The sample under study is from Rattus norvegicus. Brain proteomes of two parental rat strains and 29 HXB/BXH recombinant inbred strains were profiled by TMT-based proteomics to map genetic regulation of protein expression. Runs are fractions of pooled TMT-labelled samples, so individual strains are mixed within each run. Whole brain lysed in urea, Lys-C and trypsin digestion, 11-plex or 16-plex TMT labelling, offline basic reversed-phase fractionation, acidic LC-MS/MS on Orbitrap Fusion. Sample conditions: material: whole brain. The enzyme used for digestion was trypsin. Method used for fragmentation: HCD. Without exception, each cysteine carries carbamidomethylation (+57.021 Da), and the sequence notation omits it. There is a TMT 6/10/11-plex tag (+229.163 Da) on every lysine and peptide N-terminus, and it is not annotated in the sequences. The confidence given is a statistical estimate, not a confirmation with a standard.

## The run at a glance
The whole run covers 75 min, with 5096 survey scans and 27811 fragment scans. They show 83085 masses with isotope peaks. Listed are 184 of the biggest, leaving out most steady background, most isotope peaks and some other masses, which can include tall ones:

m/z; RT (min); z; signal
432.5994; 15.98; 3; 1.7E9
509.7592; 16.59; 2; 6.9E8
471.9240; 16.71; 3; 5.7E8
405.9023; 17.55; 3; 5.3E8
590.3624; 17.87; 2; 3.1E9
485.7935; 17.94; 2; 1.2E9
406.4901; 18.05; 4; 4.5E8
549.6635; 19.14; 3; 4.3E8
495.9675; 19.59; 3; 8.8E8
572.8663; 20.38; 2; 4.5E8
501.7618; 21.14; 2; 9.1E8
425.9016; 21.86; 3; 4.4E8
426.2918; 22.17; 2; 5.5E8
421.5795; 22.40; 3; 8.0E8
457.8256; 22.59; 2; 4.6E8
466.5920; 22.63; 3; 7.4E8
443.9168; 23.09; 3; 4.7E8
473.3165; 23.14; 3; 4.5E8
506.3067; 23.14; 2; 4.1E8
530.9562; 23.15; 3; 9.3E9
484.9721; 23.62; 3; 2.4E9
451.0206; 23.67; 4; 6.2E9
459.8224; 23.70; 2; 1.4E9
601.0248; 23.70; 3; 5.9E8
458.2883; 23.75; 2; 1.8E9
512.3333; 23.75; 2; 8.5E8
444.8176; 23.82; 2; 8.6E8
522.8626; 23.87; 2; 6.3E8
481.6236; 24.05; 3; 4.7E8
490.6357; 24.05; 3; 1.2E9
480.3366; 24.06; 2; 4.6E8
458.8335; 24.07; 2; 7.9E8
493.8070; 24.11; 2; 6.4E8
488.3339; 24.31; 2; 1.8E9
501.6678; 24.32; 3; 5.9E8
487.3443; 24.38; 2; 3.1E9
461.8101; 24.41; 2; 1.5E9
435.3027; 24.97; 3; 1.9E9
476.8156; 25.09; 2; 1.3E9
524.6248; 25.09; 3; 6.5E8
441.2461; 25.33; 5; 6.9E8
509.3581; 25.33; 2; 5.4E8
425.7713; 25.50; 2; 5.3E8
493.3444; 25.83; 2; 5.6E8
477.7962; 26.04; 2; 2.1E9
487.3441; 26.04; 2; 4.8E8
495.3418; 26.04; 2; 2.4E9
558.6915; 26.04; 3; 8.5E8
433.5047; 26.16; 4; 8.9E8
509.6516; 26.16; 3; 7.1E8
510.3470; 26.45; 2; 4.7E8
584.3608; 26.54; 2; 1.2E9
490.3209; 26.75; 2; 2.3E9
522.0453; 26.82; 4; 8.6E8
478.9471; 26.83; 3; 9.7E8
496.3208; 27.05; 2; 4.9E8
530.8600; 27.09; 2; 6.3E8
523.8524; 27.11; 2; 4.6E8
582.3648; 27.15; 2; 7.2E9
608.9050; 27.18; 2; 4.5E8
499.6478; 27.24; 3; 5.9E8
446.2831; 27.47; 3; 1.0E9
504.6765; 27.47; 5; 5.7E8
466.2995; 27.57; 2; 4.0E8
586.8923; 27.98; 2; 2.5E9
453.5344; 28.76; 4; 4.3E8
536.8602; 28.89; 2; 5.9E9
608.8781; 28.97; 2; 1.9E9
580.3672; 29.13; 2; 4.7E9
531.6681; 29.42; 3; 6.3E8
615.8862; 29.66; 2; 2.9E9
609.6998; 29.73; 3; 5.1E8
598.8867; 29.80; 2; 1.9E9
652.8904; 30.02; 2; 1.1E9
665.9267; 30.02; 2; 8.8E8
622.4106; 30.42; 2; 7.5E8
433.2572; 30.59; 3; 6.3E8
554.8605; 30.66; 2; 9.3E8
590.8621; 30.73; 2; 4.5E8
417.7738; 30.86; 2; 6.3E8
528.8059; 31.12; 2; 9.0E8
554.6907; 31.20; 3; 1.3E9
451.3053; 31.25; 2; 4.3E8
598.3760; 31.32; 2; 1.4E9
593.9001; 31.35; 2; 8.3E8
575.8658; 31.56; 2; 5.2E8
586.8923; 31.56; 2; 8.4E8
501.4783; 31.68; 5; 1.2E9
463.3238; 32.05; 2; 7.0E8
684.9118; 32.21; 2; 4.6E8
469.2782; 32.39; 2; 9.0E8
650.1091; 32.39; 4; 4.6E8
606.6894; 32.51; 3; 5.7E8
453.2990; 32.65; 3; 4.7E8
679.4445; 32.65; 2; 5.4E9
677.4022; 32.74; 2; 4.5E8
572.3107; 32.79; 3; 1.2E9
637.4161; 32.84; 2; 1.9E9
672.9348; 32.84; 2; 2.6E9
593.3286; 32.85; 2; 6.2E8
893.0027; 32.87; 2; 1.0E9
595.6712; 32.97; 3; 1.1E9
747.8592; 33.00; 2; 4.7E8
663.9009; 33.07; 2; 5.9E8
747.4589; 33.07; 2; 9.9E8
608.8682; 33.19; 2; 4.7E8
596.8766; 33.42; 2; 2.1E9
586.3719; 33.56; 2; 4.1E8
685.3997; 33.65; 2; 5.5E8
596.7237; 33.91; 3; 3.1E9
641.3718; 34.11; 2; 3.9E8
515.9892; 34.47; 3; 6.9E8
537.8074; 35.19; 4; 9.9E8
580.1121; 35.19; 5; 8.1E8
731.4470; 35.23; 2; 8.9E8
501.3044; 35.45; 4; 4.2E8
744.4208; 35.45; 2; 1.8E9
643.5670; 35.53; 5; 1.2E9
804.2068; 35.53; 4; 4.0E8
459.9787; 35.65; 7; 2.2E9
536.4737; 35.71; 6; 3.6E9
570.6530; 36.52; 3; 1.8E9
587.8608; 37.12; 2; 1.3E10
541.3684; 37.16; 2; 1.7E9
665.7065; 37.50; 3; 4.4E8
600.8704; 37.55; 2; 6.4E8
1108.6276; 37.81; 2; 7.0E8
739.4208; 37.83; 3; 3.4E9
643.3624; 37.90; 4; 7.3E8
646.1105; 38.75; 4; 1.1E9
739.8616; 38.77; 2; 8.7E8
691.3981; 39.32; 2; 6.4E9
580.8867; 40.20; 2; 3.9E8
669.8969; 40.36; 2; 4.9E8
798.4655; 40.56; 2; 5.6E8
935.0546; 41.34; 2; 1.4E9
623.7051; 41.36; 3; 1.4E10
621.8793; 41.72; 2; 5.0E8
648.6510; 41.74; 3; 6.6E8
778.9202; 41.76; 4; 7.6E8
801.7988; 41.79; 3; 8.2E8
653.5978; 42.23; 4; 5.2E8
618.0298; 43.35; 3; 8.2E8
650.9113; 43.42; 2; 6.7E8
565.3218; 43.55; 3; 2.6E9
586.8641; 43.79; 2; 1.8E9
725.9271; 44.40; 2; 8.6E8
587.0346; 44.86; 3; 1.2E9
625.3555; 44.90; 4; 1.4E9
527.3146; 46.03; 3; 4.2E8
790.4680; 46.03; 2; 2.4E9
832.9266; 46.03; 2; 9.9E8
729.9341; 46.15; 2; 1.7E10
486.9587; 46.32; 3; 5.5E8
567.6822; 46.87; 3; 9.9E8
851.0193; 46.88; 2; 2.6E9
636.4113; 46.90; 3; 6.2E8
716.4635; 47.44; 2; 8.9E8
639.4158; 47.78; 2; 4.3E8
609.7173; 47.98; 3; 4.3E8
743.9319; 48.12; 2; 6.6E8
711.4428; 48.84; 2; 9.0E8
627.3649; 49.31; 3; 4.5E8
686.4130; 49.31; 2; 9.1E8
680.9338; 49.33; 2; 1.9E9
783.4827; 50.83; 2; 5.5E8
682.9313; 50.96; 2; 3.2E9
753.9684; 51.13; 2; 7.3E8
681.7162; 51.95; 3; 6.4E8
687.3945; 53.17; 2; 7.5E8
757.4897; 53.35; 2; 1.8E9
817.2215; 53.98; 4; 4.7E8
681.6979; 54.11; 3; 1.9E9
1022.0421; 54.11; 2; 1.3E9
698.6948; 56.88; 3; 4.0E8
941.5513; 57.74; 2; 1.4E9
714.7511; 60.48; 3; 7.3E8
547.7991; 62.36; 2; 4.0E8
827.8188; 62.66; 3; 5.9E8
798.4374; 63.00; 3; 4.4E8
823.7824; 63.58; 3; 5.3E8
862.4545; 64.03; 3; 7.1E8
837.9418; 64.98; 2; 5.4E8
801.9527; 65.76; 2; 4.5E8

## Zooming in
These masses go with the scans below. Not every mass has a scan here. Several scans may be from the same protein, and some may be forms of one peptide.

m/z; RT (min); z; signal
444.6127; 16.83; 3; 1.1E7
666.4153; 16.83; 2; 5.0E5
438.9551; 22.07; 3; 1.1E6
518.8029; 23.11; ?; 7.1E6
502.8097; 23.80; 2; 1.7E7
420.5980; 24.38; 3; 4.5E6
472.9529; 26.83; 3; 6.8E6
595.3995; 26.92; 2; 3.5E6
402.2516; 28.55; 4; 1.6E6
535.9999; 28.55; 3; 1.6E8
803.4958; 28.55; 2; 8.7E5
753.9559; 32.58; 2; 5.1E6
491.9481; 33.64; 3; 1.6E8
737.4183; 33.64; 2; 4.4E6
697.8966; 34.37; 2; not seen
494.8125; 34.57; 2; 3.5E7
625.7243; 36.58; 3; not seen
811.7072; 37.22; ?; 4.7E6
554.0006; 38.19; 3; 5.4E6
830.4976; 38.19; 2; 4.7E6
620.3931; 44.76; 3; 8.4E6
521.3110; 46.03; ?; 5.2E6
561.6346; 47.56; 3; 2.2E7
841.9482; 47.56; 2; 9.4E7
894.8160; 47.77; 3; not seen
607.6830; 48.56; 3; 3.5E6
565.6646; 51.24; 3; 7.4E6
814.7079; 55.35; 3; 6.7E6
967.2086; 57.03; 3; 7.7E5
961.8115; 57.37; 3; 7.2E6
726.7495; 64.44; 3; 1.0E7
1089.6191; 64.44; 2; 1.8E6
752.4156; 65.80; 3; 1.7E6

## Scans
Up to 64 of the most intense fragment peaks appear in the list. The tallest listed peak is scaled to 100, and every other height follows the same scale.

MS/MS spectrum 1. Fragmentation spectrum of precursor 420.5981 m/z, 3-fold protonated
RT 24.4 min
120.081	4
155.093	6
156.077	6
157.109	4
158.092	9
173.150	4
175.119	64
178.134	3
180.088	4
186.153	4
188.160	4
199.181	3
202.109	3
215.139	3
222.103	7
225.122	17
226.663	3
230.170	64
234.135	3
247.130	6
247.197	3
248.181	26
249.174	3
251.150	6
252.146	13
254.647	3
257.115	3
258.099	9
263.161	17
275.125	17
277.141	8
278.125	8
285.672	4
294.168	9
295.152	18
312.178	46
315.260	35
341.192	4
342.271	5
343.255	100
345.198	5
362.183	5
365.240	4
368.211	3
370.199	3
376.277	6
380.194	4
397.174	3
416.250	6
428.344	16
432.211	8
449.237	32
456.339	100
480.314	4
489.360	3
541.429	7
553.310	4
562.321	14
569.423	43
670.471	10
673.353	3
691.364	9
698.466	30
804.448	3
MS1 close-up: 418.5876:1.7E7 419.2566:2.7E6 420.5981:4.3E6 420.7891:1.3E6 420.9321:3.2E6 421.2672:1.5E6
Annotated peaks: 456.339 is b2, 343.255 is b1, 230.170 is tag ion, 175.119 is y1, 312.178 is y2, 569.423 is b3, 315.260 is a1, 449.237 is y3, 698.466 is b4, 295.152 is y2-NH3, 275.125 is int. HH, 225.122 is y3^2, 428.344 is a2, 562.321 is y4, 670.471 is a4, 691.364 is y5, 294.168 is y2-H2O, 158.092 is y1-NH3, 432.211 is y3-NH3, 541.429 is a3, 251.150 is int. LH, 247.130 is int. HH-CO, 362.183 is int. ELH-H2O, 157.109 is y1-H2O, 380.194 is int. ELH, 673.353 is y5-H2O, 804.448 is y6
Sequence: LLLELHHR [99%]

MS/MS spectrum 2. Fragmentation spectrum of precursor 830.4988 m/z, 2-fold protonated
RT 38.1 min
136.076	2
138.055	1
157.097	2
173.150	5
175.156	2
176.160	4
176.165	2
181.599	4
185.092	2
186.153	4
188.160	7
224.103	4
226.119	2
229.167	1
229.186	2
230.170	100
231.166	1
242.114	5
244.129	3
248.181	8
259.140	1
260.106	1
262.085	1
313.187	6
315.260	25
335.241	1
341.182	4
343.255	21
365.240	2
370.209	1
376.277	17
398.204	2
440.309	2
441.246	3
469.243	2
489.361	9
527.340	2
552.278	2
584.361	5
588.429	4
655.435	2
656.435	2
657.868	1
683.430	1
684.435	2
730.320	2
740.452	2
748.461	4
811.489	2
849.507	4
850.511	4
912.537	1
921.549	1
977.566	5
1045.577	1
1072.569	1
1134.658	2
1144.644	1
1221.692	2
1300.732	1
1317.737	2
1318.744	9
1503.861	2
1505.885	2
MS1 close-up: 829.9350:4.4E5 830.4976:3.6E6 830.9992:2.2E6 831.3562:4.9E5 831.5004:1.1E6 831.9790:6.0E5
Annotated peaks: 230.170 is tag ion, 315.260 is a1, 343.255 is b1, 376.277 is y1, 489.361 is y2, 977.566 is y7, 584.361 is b4, 242.114 is int. PSG, 748.461 is y4, 224.103 is int. PSG-H2O, 341.182 is int. PSGV, 588.429 is y3, 849.507 is y5, 244.129 is int. SGV, 740.452 is b6, 1317.737 is y11, 811.489 is b7, 398.204 is int. PSGVG, 440.309 is b2, 469.243 is int. PSGVGA, 527.340 is b3, 226.119 is int. SGV-H2O, 655.435 is a5, 683.430 is b5, 1072.569 is b9, 912.537 is b8
Sequence: LPSGVGATCVLK [99%]

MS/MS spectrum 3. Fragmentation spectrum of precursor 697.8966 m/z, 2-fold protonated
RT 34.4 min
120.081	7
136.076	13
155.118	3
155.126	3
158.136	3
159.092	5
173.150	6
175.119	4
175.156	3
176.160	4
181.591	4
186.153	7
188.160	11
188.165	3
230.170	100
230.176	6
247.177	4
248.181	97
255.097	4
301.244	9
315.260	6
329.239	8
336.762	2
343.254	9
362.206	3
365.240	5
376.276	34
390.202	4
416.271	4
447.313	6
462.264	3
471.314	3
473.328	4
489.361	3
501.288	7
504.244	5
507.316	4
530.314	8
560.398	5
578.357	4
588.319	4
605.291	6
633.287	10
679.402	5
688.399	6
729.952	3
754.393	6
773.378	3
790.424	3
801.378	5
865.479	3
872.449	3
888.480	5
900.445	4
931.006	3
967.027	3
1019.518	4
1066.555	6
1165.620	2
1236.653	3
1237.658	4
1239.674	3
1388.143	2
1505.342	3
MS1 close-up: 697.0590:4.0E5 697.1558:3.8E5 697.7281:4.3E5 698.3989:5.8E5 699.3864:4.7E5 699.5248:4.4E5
Annotated peaks: 230.170 is tag ion, 376.276 is y1, 301.244 is a1, 329.239 is b1, 530.314 is b3, 1066.555 is y7, 159.092 is immonium W, 888.480 is b6, 679.402 is y4, 578.357 is y3, 1019.518 is b7, 507.316 is y2, 416.271 is b2, 865.479 is y5
Sequence: VSNWTAMK [99%]

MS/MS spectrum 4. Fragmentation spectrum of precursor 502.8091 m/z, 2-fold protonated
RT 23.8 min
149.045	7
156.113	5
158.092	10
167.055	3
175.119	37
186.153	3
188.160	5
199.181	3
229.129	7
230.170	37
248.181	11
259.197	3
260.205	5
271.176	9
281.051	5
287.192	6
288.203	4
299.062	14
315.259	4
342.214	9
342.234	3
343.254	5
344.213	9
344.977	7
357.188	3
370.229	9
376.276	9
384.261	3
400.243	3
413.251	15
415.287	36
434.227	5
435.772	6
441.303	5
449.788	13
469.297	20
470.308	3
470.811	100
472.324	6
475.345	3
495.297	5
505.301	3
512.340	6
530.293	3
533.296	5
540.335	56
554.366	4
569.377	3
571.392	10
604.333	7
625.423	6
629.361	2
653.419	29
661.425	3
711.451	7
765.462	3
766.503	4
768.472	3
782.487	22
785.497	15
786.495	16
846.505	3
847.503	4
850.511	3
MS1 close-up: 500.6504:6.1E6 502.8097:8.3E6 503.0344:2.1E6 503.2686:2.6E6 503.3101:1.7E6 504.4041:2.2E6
Annotated peaks: 470.811 is parent-CH4SO^2, 540.335 is b4-CH4SO, 175.119 is y1, 230.170 is tag ion, 653.419 is b5-CH4SO, 469.297 is b3-CH4SO, 158.092 is y1-NH3, 571.392 is y5, 370.229 is b2-CH4SO, 271.176 is y2-NH3, 604.333 is b4, 287.192 is b1, 472.324 is y4, 533.296 is b3, 434.227 is b2, 288.203 is y2, 554.366 is y5-NH3, 766.503 is b6-CH4SO, 384.261 is y3-NH3, 505.301 is a3, 259.197 is a1
Sequence: GM(+15.99)VALLR [99%]

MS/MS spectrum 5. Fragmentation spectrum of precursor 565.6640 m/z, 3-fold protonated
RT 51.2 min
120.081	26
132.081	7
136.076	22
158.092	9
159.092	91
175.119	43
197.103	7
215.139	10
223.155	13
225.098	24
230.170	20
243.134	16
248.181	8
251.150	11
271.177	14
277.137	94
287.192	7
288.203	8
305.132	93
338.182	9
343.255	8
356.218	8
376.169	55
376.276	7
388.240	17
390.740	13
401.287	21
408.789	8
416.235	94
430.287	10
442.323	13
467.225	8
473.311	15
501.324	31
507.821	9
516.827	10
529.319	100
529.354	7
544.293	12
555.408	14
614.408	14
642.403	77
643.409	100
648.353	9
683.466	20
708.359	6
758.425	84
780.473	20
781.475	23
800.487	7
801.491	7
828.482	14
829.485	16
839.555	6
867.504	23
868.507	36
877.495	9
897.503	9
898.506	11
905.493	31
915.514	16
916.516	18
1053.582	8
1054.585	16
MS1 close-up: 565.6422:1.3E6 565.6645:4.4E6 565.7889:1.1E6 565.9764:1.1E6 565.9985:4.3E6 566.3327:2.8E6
Annotated peaks: 529.319 is b3, 643.409 is y5, 416.235 is b2, 159.092 is immonium W, 642.403 is b4, 175.119 is y1, 501.324 is a3, 225.098 is int. SH, 867.504 is y7, 401.287 is y3, 780.473 is y6, 230.170 is tag ion, 916.516 is b6 13C, 388.240 is a2, 915.514 is b6, 243.134 is int. EI, 271.177 is y2-NH3, 614.408 is a4, 828.482 is b5, 390.740 is y6^2, 223.155 is int. HL-CO, 251.150 is int. HL, 215.139 is int. EI-CO, 897.503 is b6-H2O, 338.182 is int. SHL, 158.092 is y1-NH3, 356.218 is int. EIL, 1053.582 is y8, 288.203 is y2, 467.225 is int. SHLE, 197.103 is int. SH-CO, 287.192 is b1, 801.491 is a5 13C, 800.487 is a5
Sequence: GEILWSHLELLR [99%]

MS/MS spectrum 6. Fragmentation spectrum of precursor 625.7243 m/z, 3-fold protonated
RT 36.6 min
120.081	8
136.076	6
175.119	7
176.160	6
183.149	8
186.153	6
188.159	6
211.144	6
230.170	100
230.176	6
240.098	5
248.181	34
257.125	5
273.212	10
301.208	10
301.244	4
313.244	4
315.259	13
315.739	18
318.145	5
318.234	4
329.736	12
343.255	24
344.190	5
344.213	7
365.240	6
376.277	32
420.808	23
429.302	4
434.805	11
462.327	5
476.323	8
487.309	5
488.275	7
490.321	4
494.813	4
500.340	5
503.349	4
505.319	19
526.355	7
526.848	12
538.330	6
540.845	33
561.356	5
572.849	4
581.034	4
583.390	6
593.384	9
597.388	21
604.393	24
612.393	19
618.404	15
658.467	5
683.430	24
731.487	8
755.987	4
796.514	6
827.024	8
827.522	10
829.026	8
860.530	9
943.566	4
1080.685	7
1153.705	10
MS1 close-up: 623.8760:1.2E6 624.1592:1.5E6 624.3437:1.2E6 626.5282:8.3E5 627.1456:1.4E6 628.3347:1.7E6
Annotated peaks: 230.170 is tag ion, 376.277 is y1, 604.393 is parent-CH4SO^3, 505.319 is y2, 618.404 is y3, 329.736 is b2^2, 434.805 is b4^2, 273.212 is a1, 301.208 is b1, 1153.705 is y8-CH4SO, 860.530 is y5, 731.487 is y4, 1080.685 is b6-CH4SO, 658.467 is b2, 487.309 is y2-H2O, 943.566 is y6-CH4SO, 572.849 is b6^2
Sequence: AKPLM(+15.99)ELIEK [99%]

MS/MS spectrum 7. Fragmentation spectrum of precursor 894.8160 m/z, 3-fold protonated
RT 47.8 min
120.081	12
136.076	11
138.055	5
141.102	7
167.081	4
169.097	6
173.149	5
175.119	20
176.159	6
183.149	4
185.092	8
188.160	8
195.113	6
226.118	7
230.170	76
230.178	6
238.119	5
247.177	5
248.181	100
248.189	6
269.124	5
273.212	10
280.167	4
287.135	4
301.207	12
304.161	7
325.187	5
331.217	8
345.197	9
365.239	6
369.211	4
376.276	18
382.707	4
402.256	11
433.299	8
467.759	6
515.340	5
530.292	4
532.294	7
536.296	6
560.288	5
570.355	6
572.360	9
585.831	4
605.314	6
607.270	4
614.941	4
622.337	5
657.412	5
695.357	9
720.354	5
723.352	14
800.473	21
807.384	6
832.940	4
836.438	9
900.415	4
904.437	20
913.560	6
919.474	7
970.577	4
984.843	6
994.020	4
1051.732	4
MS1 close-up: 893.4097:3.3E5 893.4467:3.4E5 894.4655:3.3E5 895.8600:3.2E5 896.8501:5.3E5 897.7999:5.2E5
Annotated peaks: 230.170 is tag ion, 800.473 is b6, 376.276 is y1, 120.081 is immonium F, 136.076 is immonium Y, 402.256 is b2, 572.360 is b4, 433.299 is y2, 331.217 is b1, 570.355 is y3, 913.560 is b7, 515.340 is b3, 970.577 is b8
Sequence: TAIGIDLGTTYSCVGVFQHGK [99%]

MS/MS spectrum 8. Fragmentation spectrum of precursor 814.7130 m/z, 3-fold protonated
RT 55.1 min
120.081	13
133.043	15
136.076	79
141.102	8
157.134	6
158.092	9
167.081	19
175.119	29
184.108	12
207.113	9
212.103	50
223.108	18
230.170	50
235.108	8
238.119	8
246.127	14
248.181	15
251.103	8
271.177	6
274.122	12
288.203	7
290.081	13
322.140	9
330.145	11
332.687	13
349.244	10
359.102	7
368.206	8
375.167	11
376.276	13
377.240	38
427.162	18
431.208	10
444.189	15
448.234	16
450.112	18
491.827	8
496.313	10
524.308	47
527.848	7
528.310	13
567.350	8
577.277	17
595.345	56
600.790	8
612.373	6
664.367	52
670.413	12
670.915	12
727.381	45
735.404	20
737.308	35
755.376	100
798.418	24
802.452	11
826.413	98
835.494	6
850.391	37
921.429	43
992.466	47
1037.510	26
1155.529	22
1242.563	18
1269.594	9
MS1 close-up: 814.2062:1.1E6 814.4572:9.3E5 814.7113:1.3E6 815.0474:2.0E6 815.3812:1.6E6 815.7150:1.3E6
Annotated peaks: 755.376 is b4, 826.413 is b5, 136.076 is immonium Y, 595.345 is b3, 230.170 is tag ion, 212.103 is int. PN, 992.466 is y8, 524.308 is b2, 727.381 is a4, 921.429 is y7, 377.240 is b1, 850.391 is y6, 737.308 is y5, 175.119 is y1, 1037.510 is b7, 798.418 is a5, 1155.529 is y9, 1242.563 is y10, 450.112 is int. CEC, 223.108 is int. YS-CO, 577.277 is y4, 448.234 is y3, 133.043 is immonium C(cam), 246.127 is int. LC-CO, 120.081 is immonium F, 290.081 is int. CE, 184.108 is int. PN-CO, 274.122 is int. LC, 375.167 is int. PNY, 431.208 is y3-NH3, 496.313 is a2, 349.244 is a1, 1269.594 is b9-H2O, 207.113 is int. YA-CO, 322.140 is int. SYA, 158.092 is y1-NH3, 567.350 is a3, 235.108 is int. YA, 251.103 is int. YS, 288.203 is y2, 271.177 is y2-NH3
Sequence: FFACAPNYSYAALCECLR [99%]

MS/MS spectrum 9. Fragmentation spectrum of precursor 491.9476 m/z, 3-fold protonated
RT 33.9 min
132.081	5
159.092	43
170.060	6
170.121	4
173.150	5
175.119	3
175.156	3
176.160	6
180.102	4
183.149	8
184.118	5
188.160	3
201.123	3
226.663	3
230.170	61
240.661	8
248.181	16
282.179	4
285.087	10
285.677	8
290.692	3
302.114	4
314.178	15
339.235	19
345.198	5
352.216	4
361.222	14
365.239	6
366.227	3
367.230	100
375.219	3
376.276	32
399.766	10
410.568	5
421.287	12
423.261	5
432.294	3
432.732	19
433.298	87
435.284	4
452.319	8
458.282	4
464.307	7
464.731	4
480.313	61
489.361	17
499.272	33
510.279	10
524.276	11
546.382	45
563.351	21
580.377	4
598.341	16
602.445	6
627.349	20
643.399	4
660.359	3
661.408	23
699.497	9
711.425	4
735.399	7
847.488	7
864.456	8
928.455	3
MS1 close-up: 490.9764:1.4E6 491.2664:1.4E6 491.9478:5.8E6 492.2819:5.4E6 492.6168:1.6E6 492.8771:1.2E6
Annotated peaks: 367.230 is b1, 433.298 is y2, 230.170 is tag ion, 480.313 is b2, 546.382 is y3, 159.092 is immonium W, 376.276 is y1, 661.408 is y4, 563.351 is b3-CH4SO, 627.349 is b3, 339.235 is a1, 314.178 is b3^2, 240.661 is b2^2, 864.456 is b5-CH4SO, 452.319 is a2, 847.488 is y5, 184.118 is b1^2, 302.114 is int. WD, 464.731 is b5^2, 643.399 is y4-H2O, 928.455 is b5
Sequence: HLM(+15.99)WDLGK [99%]

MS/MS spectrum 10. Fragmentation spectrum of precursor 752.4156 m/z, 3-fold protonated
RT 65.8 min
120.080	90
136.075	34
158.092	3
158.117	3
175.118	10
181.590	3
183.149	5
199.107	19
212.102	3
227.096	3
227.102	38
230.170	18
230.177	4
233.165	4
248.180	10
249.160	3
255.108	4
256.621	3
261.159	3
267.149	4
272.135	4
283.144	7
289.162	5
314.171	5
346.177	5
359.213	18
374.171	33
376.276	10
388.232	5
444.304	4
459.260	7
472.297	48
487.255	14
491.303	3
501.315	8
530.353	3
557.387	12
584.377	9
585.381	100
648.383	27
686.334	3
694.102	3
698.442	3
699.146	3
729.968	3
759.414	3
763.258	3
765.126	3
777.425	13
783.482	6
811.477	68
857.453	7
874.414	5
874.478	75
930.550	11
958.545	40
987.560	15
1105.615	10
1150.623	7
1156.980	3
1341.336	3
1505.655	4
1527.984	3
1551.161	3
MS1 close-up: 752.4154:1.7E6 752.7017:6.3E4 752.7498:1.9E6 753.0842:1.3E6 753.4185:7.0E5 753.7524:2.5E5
Annotated peaks: 585.381 is b3, 120.080 is immonium F, 874.478 is y7, 811.477 is b5, 472.297 is b2, 958.545 is b6, 227.102 is int. PE, 136.075 is immonium Y, 374.171 is int. PEF, 648.383 is y5, 199.107 is int. PE-CO, 359.213 is b1, 230.170 is tag ion, 987.560 is y8, 487.255 is int. IPEF, 777.425 is y6, 557.387 is a3, 930.550 is a6, 175.118 is y1, 1105.615 is b7, 501.315 is y4, 1150.623 is y9, 857.453 is y7-NH3, 783.482 is a5, 388.232 is y3, 289.162 is y2, 272.135 is y2-NH3, 233.165 is int. FL-CO, 444.304 is a2, 759.414 is y6-H2O, 261.159 is int. FL, 158.092 is y1-NH3
Sequence: ELIPEFFYLPEFLVNR [99%]

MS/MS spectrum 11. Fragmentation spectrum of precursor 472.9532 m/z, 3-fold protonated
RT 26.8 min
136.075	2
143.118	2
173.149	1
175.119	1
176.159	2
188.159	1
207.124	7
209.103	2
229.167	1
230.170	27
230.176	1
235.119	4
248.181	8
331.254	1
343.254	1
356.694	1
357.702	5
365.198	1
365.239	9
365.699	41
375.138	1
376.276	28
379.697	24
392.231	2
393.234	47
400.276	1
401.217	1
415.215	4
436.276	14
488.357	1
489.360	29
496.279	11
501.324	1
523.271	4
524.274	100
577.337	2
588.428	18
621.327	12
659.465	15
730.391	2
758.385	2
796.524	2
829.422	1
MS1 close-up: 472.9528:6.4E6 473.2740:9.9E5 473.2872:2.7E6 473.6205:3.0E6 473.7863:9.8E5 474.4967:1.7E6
Annotated peaks: 524.274 is b2, 393.234 is b1, 489.360 is y2, 376.276 is y1, 230.170 is tag ion, 379.697 is b4^2, 588.428 is y3, 659.465 is y4, 621.327 is b3, 496.279 is a2, 365.239 is a1, 207.124 is int. PH-CO, 415.215 is b5^2, 235.119 is int. PH, 758.385 is b4, 796.524 is y5, 730.391 is a4, 136.075 is immonium Y, 209.103 is int. HA, 829.422 is b5
Sequence: YMPHAVLK [99%]

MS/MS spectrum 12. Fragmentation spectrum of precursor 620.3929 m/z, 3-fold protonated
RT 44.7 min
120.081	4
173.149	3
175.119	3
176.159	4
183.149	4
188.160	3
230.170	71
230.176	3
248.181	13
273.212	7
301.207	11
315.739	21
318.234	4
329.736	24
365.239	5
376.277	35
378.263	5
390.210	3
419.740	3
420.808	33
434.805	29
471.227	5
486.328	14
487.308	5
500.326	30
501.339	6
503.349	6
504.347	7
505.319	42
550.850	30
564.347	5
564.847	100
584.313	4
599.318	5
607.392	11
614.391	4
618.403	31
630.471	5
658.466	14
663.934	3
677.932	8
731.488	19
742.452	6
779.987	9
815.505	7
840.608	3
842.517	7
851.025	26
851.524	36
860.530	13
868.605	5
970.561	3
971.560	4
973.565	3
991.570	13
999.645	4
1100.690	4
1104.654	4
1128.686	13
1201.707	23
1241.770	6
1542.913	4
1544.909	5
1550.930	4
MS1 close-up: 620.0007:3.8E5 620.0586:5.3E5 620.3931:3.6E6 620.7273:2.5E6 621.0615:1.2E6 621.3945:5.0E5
Compared with scan 6, the neutral mass is about 15.99 Da lighter. The peaks in common include scan 6's b2, b2^2, b4^2, y1, y2, y3, y4 and y5. Shifted by that mass, divided by the ion's charge: scan 6's b6^2 to 564.847.
Annotated peaks: 564.847 is b6^2, 230.170 is tag ion, 505.319 is y2, 376.277 is y1, 618.403 is y3, 500.326 is b5^2, 434.805 is b4^2, 329.736 is b2^2, 1201.707 is y8, 731.488 is y4, 658.466 is b2, 1128.686 is b6, 860.530 is y5, 991.570 is y6, 301.207 is b1, 779.987 is y9^2, 677.932 is b8^2, 273.212 is a1, 842.517 is y5-H2O, 1241.770 is b7, 742.452 is b9^2, 868.605 is b4, 630.471 is a2, 378.263 is b3^2, 471.227 is int. PLME, 487.308 is y2-H2O, 999.645 is b5, 614.391 is parent-H2O^3, 1104.654 is y7, 1100.690 is a6, 584.313 is int. PLMEL, 973.565 is y6-H2O, 840.608 is a4
Sequence: AKPLMELIEK [99%]

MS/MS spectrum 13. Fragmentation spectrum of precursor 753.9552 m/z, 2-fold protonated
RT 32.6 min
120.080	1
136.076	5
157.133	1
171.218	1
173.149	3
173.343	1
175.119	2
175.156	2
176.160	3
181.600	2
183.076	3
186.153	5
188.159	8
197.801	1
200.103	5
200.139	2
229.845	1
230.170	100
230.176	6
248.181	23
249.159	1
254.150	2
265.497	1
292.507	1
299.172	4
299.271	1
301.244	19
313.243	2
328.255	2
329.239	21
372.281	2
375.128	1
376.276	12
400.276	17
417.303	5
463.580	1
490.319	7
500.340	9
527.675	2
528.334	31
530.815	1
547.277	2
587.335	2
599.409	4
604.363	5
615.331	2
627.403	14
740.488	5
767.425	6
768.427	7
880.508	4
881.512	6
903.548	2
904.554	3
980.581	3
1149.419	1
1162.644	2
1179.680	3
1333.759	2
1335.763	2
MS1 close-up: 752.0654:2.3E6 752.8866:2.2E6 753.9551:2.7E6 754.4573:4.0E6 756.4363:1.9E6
Annotated peaks: 230.170 is tag ion, 528.334 is b3, 329.239 is b1, 301.244 is a1, 400.276 is b2, 627.403 is b4, 376.276 is y1, 500.340 is a3, 490.319 is y2, 767.425 is y4, 740.488 is b5, 200.103 is int. AQ, 136.076 is immonium Y, 604.363 is y3, 599.409 is a4, 880.508 is y5, 299.172 is int. AQV, 587.335 is y3-NH3, 372.281 is a2, 903.548 is b6
Sequence: VAQVLYNNK [99%]

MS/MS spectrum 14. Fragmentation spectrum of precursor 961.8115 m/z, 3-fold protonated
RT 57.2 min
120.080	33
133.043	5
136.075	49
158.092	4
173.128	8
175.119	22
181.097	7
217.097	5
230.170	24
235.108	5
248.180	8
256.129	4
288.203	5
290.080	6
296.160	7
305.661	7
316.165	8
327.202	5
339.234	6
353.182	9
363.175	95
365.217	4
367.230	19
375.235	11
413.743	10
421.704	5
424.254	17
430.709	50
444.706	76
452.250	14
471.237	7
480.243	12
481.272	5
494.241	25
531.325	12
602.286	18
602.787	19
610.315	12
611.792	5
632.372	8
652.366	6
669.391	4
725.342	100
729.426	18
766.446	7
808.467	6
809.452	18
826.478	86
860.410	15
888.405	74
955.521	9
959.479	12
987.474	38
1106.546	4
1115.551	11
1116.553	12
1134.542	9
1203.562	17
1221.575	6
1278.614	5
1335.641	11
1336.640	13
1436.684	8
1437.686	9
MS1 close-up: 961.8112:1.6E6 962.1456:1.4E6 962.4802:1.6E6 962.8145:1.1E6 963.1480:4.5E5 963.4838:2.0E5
Annotated peaks: 725.342 is b5, 363.175 is b5^2, 826.478 is y8, 444.706 is b6^2, 888.405 is b6, 136.075 is immonium Y, 987.474 is b7, 120.080 is immonium F, 494.241 is b7^2, 230.170 is tag ion, 175.119 is y1, 602.787 is b9-H2O^2 13C, 367.230 is b1, 729.426 is y7, 602.286 is b9-H2O^2, 809.452 is y8-NH3, 1203.562 is b9-H2O, 424.254 is b2, 860.410 is a6, 452.250 is int. PPTGV, 1336.640 is y12 13C, 610.315 is b4, 959.479 is a7, 531.325 is y5, 1116.553 is y10 13C, 1335.641 is y12, 1115.551 is y10, 375.235 is y3, 413.743 is y8^2, 1134.542 is b8, 353.182 is int. PPTG, 1437.686 is y13 13C, 955.521 is y9, 632.372 is y6, 1436.684 is y13, 296.160 is int. PPT, 305.661 is b4^2, 339.234 is a1, 1221.575 is b9, 808.467 is y8-H2O, 290.080 is int. CE, 217.097 is int. FS-H2O, 1278.614 is y11, 288.203 is y2, 133.043 is immonium C(cam), 481.272 is b3, 235.108 is int. FS, 158.092 is y1-NH3, 365.217 is y7^2, 1106.546 is a8, 256.129 is int. PTG
Sequence: HGGEDYVFSLLTGYCEPPTGVSLR [99%]

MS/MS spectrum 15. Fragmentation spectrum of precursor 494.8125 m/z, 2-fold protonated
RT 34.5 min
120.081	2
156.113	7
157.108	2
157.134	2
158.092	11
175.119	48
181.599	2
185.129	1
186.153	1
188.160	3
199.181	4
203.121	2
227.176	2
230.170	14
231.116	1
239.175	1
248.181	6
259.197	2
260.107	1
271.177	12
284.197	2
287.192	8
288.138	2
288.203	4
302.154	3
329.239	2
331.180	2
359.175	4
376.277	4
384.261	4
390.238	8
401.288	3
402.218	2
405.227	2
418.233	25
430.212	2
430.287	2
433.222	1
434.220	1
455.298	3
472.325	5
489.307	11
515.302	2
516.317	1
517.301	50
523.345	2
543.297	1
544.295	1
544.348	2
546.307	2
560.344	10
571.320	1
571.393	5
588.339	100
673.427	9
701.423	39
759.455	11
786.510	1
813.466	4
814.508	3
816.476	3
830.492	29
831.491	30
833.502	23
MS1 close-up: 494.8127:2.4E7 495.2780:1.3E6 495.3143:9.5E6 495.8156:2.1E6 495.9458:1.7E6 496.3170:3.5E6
Relative to scan 4, the neutral mass is about 15.99 Da lighter. Shared peaks include scan 4's b1, y1, y2, y4 and y5. Moved by the same mass: that scan's b2 to 418.233, b3 to 517.301, b4 to 588.339.
Annotated peaks: 588.339 is b4, 517.301 is b3, 175.119 is y1, 701.423 is b5, 418.233 is b2, 230.170 is tag ion, 271.177 is y2-NH3, 158.092 is y1-NH3, 489.307 is a3, 560.344 is a4, 673.427 is a5, 390.238 is a2, 287.192 is b1, 472.325 is y4, 571.393 is y5, 384.261 is y3-NH3, 288.203 is y2, 199.181 is int. LL-CO, 401.288 is y3, 814.508 is b6, 302.154 is int. MVA, 455.298 is y4-NH3, 157.134 is int. AL-CO, 203.121 is int. MV-CO, 284.197 is int. VAL, 157.108 is y1-H2O, 259.197 is a1, 227.176 is int. LL, 231.116 is int. MV, 185.129 is int. AL, 786.510 is a6
Sequence: GMVALLR [99%]

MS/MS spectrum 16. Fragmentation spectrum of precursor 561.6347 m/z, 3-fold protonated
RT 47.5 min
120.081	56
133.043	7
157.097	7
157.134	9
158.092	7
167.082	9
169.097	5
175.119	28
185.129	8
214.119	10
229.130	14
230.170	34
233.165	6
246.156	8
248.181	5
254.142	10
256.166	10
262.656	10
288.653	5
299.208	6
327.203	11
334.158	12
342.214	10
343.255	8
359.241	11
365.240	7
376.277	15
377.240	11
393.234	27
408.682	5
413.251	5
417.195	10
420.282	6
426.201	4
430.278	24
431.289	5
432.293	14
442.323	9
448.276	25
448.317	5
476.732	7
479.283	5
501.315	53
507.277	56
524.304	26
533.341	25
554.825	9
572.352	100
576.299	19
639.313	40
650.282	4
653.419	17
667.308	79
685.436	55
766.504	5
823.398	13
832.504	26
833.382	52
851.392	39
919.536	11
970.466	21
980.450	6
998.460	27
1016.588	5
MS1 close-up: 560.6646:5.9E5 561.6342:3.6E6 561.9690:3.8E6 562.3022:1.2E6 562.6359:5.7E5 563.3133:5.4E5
Annotated peaks: 572.352 is y6, 667.308 is b3, 120.081 is immonium F, 507.277 is b2, 685.436 is y7, 501.315 is y5, 833.382 is b5-H2O, 639.313 is a3, 851.392 is b5, 230.170 is tag ion, 175.119 is y1, 393.234 is b1, 998.460 is b6, 832.504 is y8, 430.278 is y4, 970.466 is a6, 229.130 is y2-NH3, 823.398 is a5, 919.536 is y9, 327.203 is int. LAAA, 359.241 is y3, 256.166 is int. LAA, 342.214 is y3-NH3, 214.119 is int. AAA, 157.134 is int. LA-CO, 185.129 is int. LA, 246.156 is y2, 365.240 is a1, 158.092 is y1-NH3, 133.043 is immonium C(cam), 980.450 is b6-H2O, 479.283 is a2, 1016.588 is y10, 413.251 is y4-NH3, 650.282 is b3-NH3
Sequence: YNCPSFLAAALAR [99%]

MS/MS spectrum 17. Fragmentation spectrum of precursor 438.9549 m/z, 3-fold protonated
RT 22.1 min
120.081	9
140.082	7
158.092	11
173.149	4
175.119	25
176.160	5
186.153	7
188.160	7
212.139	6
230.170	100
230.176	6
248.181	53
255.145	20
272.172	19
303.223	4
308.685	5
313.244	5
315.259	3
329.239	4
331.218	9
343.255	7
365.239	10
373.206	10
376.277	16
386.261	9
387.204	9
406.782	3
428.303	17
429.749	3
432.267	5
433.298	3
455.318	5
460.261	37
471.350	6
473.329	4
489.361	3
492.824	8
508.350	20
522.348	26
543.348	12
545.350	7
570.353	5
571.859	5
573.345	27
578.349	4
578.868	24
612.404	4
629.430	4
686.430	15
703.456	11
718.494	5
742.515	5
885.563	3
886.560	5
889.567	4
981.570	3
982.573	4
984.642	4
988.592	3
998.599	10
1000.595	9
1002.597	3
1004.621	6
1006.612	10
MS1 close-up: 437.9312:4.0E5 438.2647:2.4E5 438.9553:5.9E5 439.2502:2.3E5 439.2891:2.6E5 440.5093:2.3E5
Annotated peaks: 230.170 is tag ion, 460.261 is b2, 573.345 is b3, 522.348 is b5^2, 175.119 is y1, 255.145 is y2-NH3, 272.172 is y2, 428.303 is y5^2, 686.430 is b4, 158.092 is y1-NH3, 331.218 is b1, 492.824 is y6^2, 545.350 is a3, 742.515 is y4, 432.267 is a2, 612.404 is y3-NH3, 303.223 is a1, 984.642 is y6, 629.430 is y3
Sequence: TELLKPR [95%]

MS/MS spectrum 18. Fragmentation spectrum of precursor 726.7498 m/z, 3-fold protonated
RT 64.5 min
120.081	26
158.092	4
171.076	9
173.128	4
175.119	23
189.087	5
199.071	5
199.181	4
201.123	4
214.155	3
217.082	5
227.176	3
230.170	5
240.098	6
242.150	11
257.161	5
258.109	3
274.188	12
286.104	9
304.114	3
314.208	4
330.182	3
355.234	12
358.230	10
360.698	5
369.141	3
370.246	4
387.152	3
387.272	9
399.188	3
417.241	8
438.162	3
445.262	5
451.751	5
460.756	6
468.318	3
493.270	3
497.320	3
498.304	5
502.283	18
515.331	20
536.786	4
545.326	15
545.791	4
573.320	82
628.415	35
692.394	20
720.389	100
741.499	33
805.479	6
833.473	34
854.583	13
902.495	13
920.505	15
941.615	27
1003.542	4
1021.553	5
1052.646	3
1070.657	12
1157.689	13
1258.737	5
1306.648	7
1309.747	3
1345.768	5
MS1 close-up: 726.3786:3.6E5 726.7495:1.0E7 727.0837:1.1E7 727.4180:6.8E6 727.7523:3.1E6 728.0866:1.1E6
Annotated peaks: 720.389 is b5, 573.320 is b4, 628.415 is y5, 833.473 is b6, 741.499 is y6, 941.615 is y8, 120.081 is immonium F, 175.119 is y1, 515.331 is y4, 692.394 is a5, 502.283 is b3, 920.505 is b7, 545.326 is a4, 854.583 is y7, 1157.689 is y10, 902.495 is b7-H2O, 274.188 is y2, 1070.657 is y9, 355.234 is int. ILQ, 242.150 is int. LQ, 358.230 is b1, 387.272 is y3, 171.076 is int. ST-H2O, 286.104 is int. SES-H2O, 1306.648 is b11-H2O, 805.479 is a6, 189.087 is int. ST, 498.304 is y4-NH3, 257.161 is y2-NH3, 199.071 is int. SE-H2O, 1345.768 is y12, 1021.553 is b8, 230.170 is tag ion, 445.262 is b2, 217.082 is int. SE, 1258.737 is y11, 370.246 is y3-NH3, 201.123 is int. LS, 199.181 is int. LI-CO, 1003.542 is b8-H2O, 173.128 is int. LS-CO, 158.092 is y1-NH3, 314.208 is int. SLI, 304.114 is int. SES, 214.155 is int. LQ-CO, 468.318 is int. LILQ, 227.176 is int. LI, 497.320 is y4-H2O, 1052.646 is y9-H2O
Sequence: QSGAFLSTSESLILQLVR [99%]

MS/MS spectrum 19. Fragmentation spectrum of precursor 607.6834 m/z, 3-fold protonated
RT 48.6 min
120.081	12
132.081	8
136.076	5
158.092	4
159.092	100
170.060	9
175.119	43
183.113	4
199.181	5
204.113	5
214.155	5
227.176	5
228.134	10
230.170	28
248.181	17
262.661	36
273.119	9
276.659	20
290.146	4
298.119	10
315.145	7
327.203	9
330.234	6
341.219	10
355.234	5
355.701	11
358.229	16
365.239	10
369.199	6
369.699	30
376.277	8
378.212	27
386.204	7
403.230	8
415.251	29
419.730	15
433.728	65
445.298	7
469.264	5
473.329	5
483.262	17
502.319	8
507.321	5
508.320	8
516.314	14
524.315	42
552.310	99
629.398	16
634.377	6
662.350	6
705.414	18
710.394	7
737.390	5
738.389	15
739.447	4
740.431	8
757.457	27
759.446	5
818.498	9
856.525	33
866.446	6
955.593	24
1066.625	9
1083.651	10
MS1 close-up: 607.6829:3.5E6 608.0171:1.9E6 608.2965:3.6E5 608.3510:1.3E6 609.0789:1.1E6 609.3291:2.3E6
Annotated peaks: 159.092 is immonium W, 552.310 is b3, 433.728 is b5^2, 175.119 is y1, 524.315 is a3, 856.525 is y7, 369.699 is b4^2, 415.251 is b2, 230.170 is tag ion, 757.457 is y6, 955.593 is y8, 276.659 is b3^2, 483.262 is b6^2, 358.229 is b1, 629.398 is y5, 738.389 is b4, 516.314 is y4, 1083.651 is y9, 228.134 is int. QV, 341.219 is int. VQL, 273.119 is y2-NH3, 1066.625 is y9-NH3, 327.203 is int. QVV, 740.431 is y6-NH3, 403.230 is y3, 386.204 is y3-NH3, 710.394 is a4, 315.145 is int. WQ, 330.234 is a1, 866.446 is b5, 355.234 is int. QLL, 199.181 is int. LL-CO, 227.176 is int. LL, 290.146 is y2, 739.447 is y6-H2O, 158.092 is y1-NH3
Sequence: QGHWQVVQLLLDR [99%]

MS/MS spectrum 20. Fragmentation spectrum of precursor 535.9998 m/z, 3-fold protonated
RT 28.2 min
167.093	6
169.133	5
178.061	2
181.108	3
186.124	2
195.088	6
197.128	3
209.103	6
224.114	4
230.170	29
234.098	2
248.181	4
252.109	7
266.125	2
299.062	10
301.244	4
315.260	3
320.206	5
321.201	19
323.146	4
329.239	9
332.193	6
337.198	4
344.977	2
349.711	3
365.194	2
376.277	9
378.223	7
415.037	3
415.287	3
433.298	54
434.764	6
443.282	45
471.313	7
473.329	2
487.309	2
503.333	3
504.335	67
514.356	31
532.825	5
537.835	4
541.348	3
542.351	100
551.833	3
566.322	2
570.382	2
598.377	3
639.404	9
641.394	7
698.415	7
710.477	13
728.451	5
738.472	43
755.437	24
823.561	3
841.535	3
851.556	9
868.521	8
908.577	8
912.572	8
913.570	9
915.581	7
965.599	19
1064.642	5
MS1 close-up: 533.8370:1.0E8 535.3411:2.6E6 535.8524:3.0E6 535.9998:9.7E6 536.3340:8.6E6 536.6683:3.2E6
Annotated peaks: 542.351 is b3, 504.335 is y3, 433.298 is y2, 443.282 is b2, 738.472 is b5, 514.356 is a3, 230.170 is tag ion, 755.437 is y6, 965.599 is b8, 321.201 is y4^2, 710.477 is a5, 376.277 is y1, 329.239 is b1, 851.556 is b6, 639.404 is b4, 868.521 is y7, 908.577 is b7, 378.223 is y6^2, 252.109 is int. GGH, 698.415 is y5, 641.394 is y4, 195.088 is int. GH, 434.764 is y7^2, 167.093 is int. GH-CO, 209.103 is int. HA, 169.133 is int. VP-CO, 1064.642 is y9, 532.825 is y9^2, 301.244 is a1, 323.146 is int. GGHA, 349.711 is y5^2, 181.108 is int. HA-CO, 551.833 is b9^2, 415.287 is a2, 197.128 is int. VP, 823.561 is a6, 365.194 is int. IGGH, 266.125 is int. GHA, 487.309 is y3-NH3
Sequence: VNVPVIGGHAGK [99%]

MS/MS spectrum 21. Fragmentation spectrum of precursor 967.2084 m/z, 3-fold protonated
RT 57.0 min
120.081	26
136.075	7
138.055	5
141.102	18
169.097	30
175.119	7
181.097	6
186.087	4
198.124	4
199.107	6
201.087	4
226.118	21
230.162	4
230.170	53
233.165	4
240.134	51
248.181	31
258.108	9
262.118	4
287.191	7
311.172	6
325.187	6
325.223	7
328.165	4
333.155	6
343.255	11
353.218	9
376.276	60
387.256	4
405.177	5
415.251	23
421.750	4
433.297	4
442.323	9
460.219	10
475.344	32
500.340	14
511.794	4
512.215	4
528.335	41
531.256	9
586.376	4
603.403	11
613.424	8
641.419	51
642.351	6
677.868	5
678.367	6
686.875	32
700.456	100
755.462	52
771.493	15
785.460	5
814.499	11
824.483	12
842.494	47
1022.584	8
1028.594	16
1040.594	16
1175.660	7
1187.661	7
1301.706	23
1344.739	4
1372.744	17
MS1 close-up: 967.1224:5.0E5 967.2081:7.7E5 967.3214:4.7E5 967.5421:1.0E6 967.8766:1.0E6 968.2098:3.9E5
Annotated peaks: 700.456 is y4, 376.276 is y1, 230.170 is tag ion, 755.462 is b5, 641.419 is b4, 240.134 is int. APA, 842.494 is b6, 528.335 is b3, 475.344 is y2, 169.097 is int. AP, 120.081 is immonium F, 1301.706 is b10, 415.251 is b2, 226.118 is int. PQ, 141.102 is int. AP-CO, 1372.744 is b11, 1040.594 is b8, 1028.594 is y8, 771.493 is y5, 500.340 is a3, 824.483 is b6-H2O, 603.403 is y3, 814.499 is a6, 460.219 is int. PTFN, 353.218 is int. PAAL, 258.108 is int. GEA, 531.256 is int. PTFNA, 613.424 is a4, 1022.584 is b8-H2O, 287.191 is b1, 1187.661 is b9, 1175.660 is y9, 199.107 is int. PT, 325.187 is int. PQV, 333.155 is int. FNA, 311.172 is int. APAA, 181.097 is int. PT-H2O, 405.177 is int. FGEA, 201.087 is int. EA, 186.087 is int. NA, 387.256 is a2, 198.124 is int. PQ-CO, 262.118 is int. FN, 586.376 is y3-NH3
Sequence: GQLINSPTFNAPAALFGEAAPQVK [99%]

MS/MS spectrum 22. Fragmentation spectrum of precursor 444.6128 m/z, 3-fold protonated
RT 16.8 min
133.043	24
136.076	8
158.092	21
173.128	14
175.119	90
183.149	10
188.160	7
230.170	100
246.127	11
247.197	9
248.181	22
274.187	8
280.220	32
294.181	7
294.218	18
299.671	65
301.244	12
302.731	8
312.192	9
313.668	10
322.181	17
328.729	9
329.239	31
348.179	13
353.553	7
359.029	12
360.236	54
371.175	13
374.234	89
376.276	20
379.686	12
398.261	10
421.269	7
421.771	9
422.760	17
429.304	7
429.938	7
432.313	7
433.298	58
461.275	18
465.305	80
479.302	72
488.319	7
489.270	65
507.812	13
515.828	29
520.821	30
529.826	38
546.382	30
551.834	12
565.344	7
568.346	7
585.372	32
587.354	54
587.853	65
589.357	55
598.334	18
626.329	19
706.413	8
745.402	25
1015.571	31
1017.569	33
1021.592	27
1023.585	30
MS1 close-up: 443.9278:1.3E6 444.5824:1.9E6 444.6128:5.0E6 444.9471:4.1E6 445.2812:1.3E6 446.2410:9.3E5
Annotated peaks: 230.170 is tag ion, 175.119 is y1, 374.234 is b2^2, 479.302 is b4^2, 529.826 is b5^2, 585.372 is y5, 520.821 is b5-H2O^2, 745.402 is y6, 133.043 is immonium C(cam), 158.092 is y1-NH3, 294.218 is b1^2, 422.760 is b3^2, 371.175 is int. CPL, 312.192 is int. PLT, 274.187 is y2, 568.346 is y5-NH3, 488.319 is y4, 294.181 is int. PLT-H2O
Sequence: KCPLTVR [99%]

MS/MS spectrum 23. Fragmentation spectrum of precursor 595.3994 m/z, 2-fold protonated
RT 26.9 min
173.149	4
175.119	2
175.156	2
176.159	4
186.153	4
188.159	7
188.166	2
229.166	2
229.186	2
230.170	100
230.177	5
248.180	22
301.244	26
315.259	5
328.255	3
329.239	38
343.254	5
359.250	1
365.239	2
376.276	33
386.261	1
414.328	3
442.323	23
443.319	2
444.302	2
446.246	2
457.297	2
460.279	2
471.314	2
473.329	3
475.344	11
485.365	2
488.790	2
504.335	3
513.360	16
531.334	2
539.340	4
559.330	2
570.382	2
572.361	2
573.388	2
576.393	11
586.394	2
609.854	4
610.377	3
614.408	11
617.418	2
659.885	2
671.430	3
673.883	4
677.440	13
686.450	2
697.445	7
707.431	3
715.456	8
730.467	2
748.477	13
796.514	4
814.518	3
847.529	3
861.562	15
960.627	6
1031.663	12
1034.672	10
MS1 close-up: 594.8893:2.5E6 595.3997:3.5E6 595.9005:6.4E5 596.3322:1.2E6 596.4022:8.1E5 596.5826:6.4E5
Annotated peaks: 230.170 is tag ion, 329.239 is b1, 376.276 is y1, 301.244 is a1, 442.323 is b2, 513.360 is b3, 861.562 is y6, 677.440 is y4, 748.477 is y5, 475.344 is y2, 576.393 is y3, 614.408 is b4, 715.456 is b5, 697.445 is b5-H2O, 796.514 is b6-H2O, 414.328 is a2, 814.518 is b6, 485.365 is a3, 730.467 is y5-H2O, 586.394 is parent-H2O^2, 359.250 is y1-NH3
Sequence: VLATTVK [90%]

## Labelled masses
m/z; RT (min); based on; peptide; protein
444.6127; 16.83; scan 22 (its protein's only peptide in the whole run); KCPLTVR; Epha4 (rests on one peptide)
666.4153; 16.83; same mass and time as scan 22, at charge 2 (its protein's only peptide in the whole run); KCPLTVR; Epha4 (rests on one peptide)
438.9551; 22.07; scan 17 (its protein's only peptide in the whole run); TELLKPR; Cdo1 (rests on one peptide)
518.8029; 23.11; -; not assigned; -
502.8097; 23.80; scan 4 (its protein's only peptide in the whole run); GM(+15.99)VALLR; Stk32c (rests on one peptide)
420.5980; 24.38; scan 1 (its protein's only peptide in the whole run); LLLELHHR; Kcne5 (rests on one peptide)
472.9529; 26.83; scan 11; YMPHAVLK; Prpf8
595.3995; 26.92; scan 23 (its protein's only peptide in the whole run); VLATTVK; Itpr2 (rests on one peptide)
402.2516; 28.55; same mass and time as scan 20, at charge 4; VNVPVIGGHAGK; Mdh2
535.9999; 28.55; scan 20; VNVPVIGGHAGK; Mdh2
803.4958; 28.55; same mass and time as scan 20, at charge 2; VNVPVIGGHAGK; Mdh2
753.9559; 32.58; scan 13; VAQVLYNNK; Abca2
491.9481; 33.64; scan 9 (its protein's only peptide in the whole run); HLM(+15.99)WDLGK; Sdhc (rests on one peptide)
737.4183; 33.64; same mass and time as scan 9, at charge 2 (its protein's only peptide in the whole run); HLM(+15.99)WDLGK; Sdhc (rests on one peptide)
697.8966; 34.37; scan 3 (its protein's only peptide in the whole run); VSNWTAMK; Trrap (rests on one peptide)
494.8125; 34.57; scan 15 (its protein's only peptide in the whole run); GMVALLR; Stk32c (rests on one peptide)
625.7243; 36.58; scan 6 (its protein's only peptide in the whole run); AKPLM(+15.99)ELIEK; Ece1 (rests on one peptide)
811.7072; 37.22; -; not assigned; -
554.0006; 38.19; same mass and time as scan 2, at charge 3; LPSGVGATCVLK; Abca2
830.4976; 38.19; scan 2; LPSGVGATCVLK; Abca2
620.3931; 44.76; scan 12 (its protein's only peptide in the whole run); AKPLMELIEK; Ece1 (rests on one peptide)
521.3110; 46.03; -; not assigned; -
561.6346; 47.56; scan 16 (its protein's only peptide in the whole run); YNCPSFLAAALAR; Ppm1e (rests on one peptide)
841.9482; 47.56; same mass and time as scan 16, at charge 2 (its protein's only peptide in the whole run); YNCPSFLAAALAR; Ppm1e (rests on one peptide)
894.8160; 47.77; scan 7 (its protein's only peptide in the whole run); TAIGIDLGTTYSCVGVFQHGK; Hspa1b (rests on one peptide)
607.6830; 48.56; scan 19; QGHWQVVQLLLDR; Tanc1
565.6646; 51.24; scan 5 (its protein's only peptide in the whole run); GEILWSHLELLR; Gabpa (rests on one peptide)
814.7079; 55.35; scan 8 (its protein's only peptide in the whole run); FFACAPNYSYAALCECLR; Nudcd1 (rests on one peptide)
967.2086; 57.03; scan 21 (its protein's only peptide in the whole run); GQLINSPTFNAPAALFGEAAPQVK; Ccdc120 (rests on one peptide)
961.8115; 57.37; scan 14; HGGEDYVFSLLTGYCEPPTGVSLR; Cyc1
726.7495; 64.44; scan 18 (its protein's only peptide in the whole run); QSGAFLSTSESLILQLVR; Isoc2a (rests on one peptide)
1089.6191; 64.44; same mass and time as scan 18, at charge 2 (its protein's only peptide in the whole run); QSGAFLSTSESLILQLVR; Isoc2a (rests on one peptide)
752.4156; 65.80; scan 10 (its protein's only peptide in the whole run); ELIPEFFYLPEFLVNR; Lyst (rests on one peptide)

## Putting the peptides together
- Scans 2 and 13: 2 peptides of ATP-binding cassette sub-family A member 2 (Abca2, Q9ESR9). These scans cover residues 1534-1545 and 1727-1735 of its 2434 residues.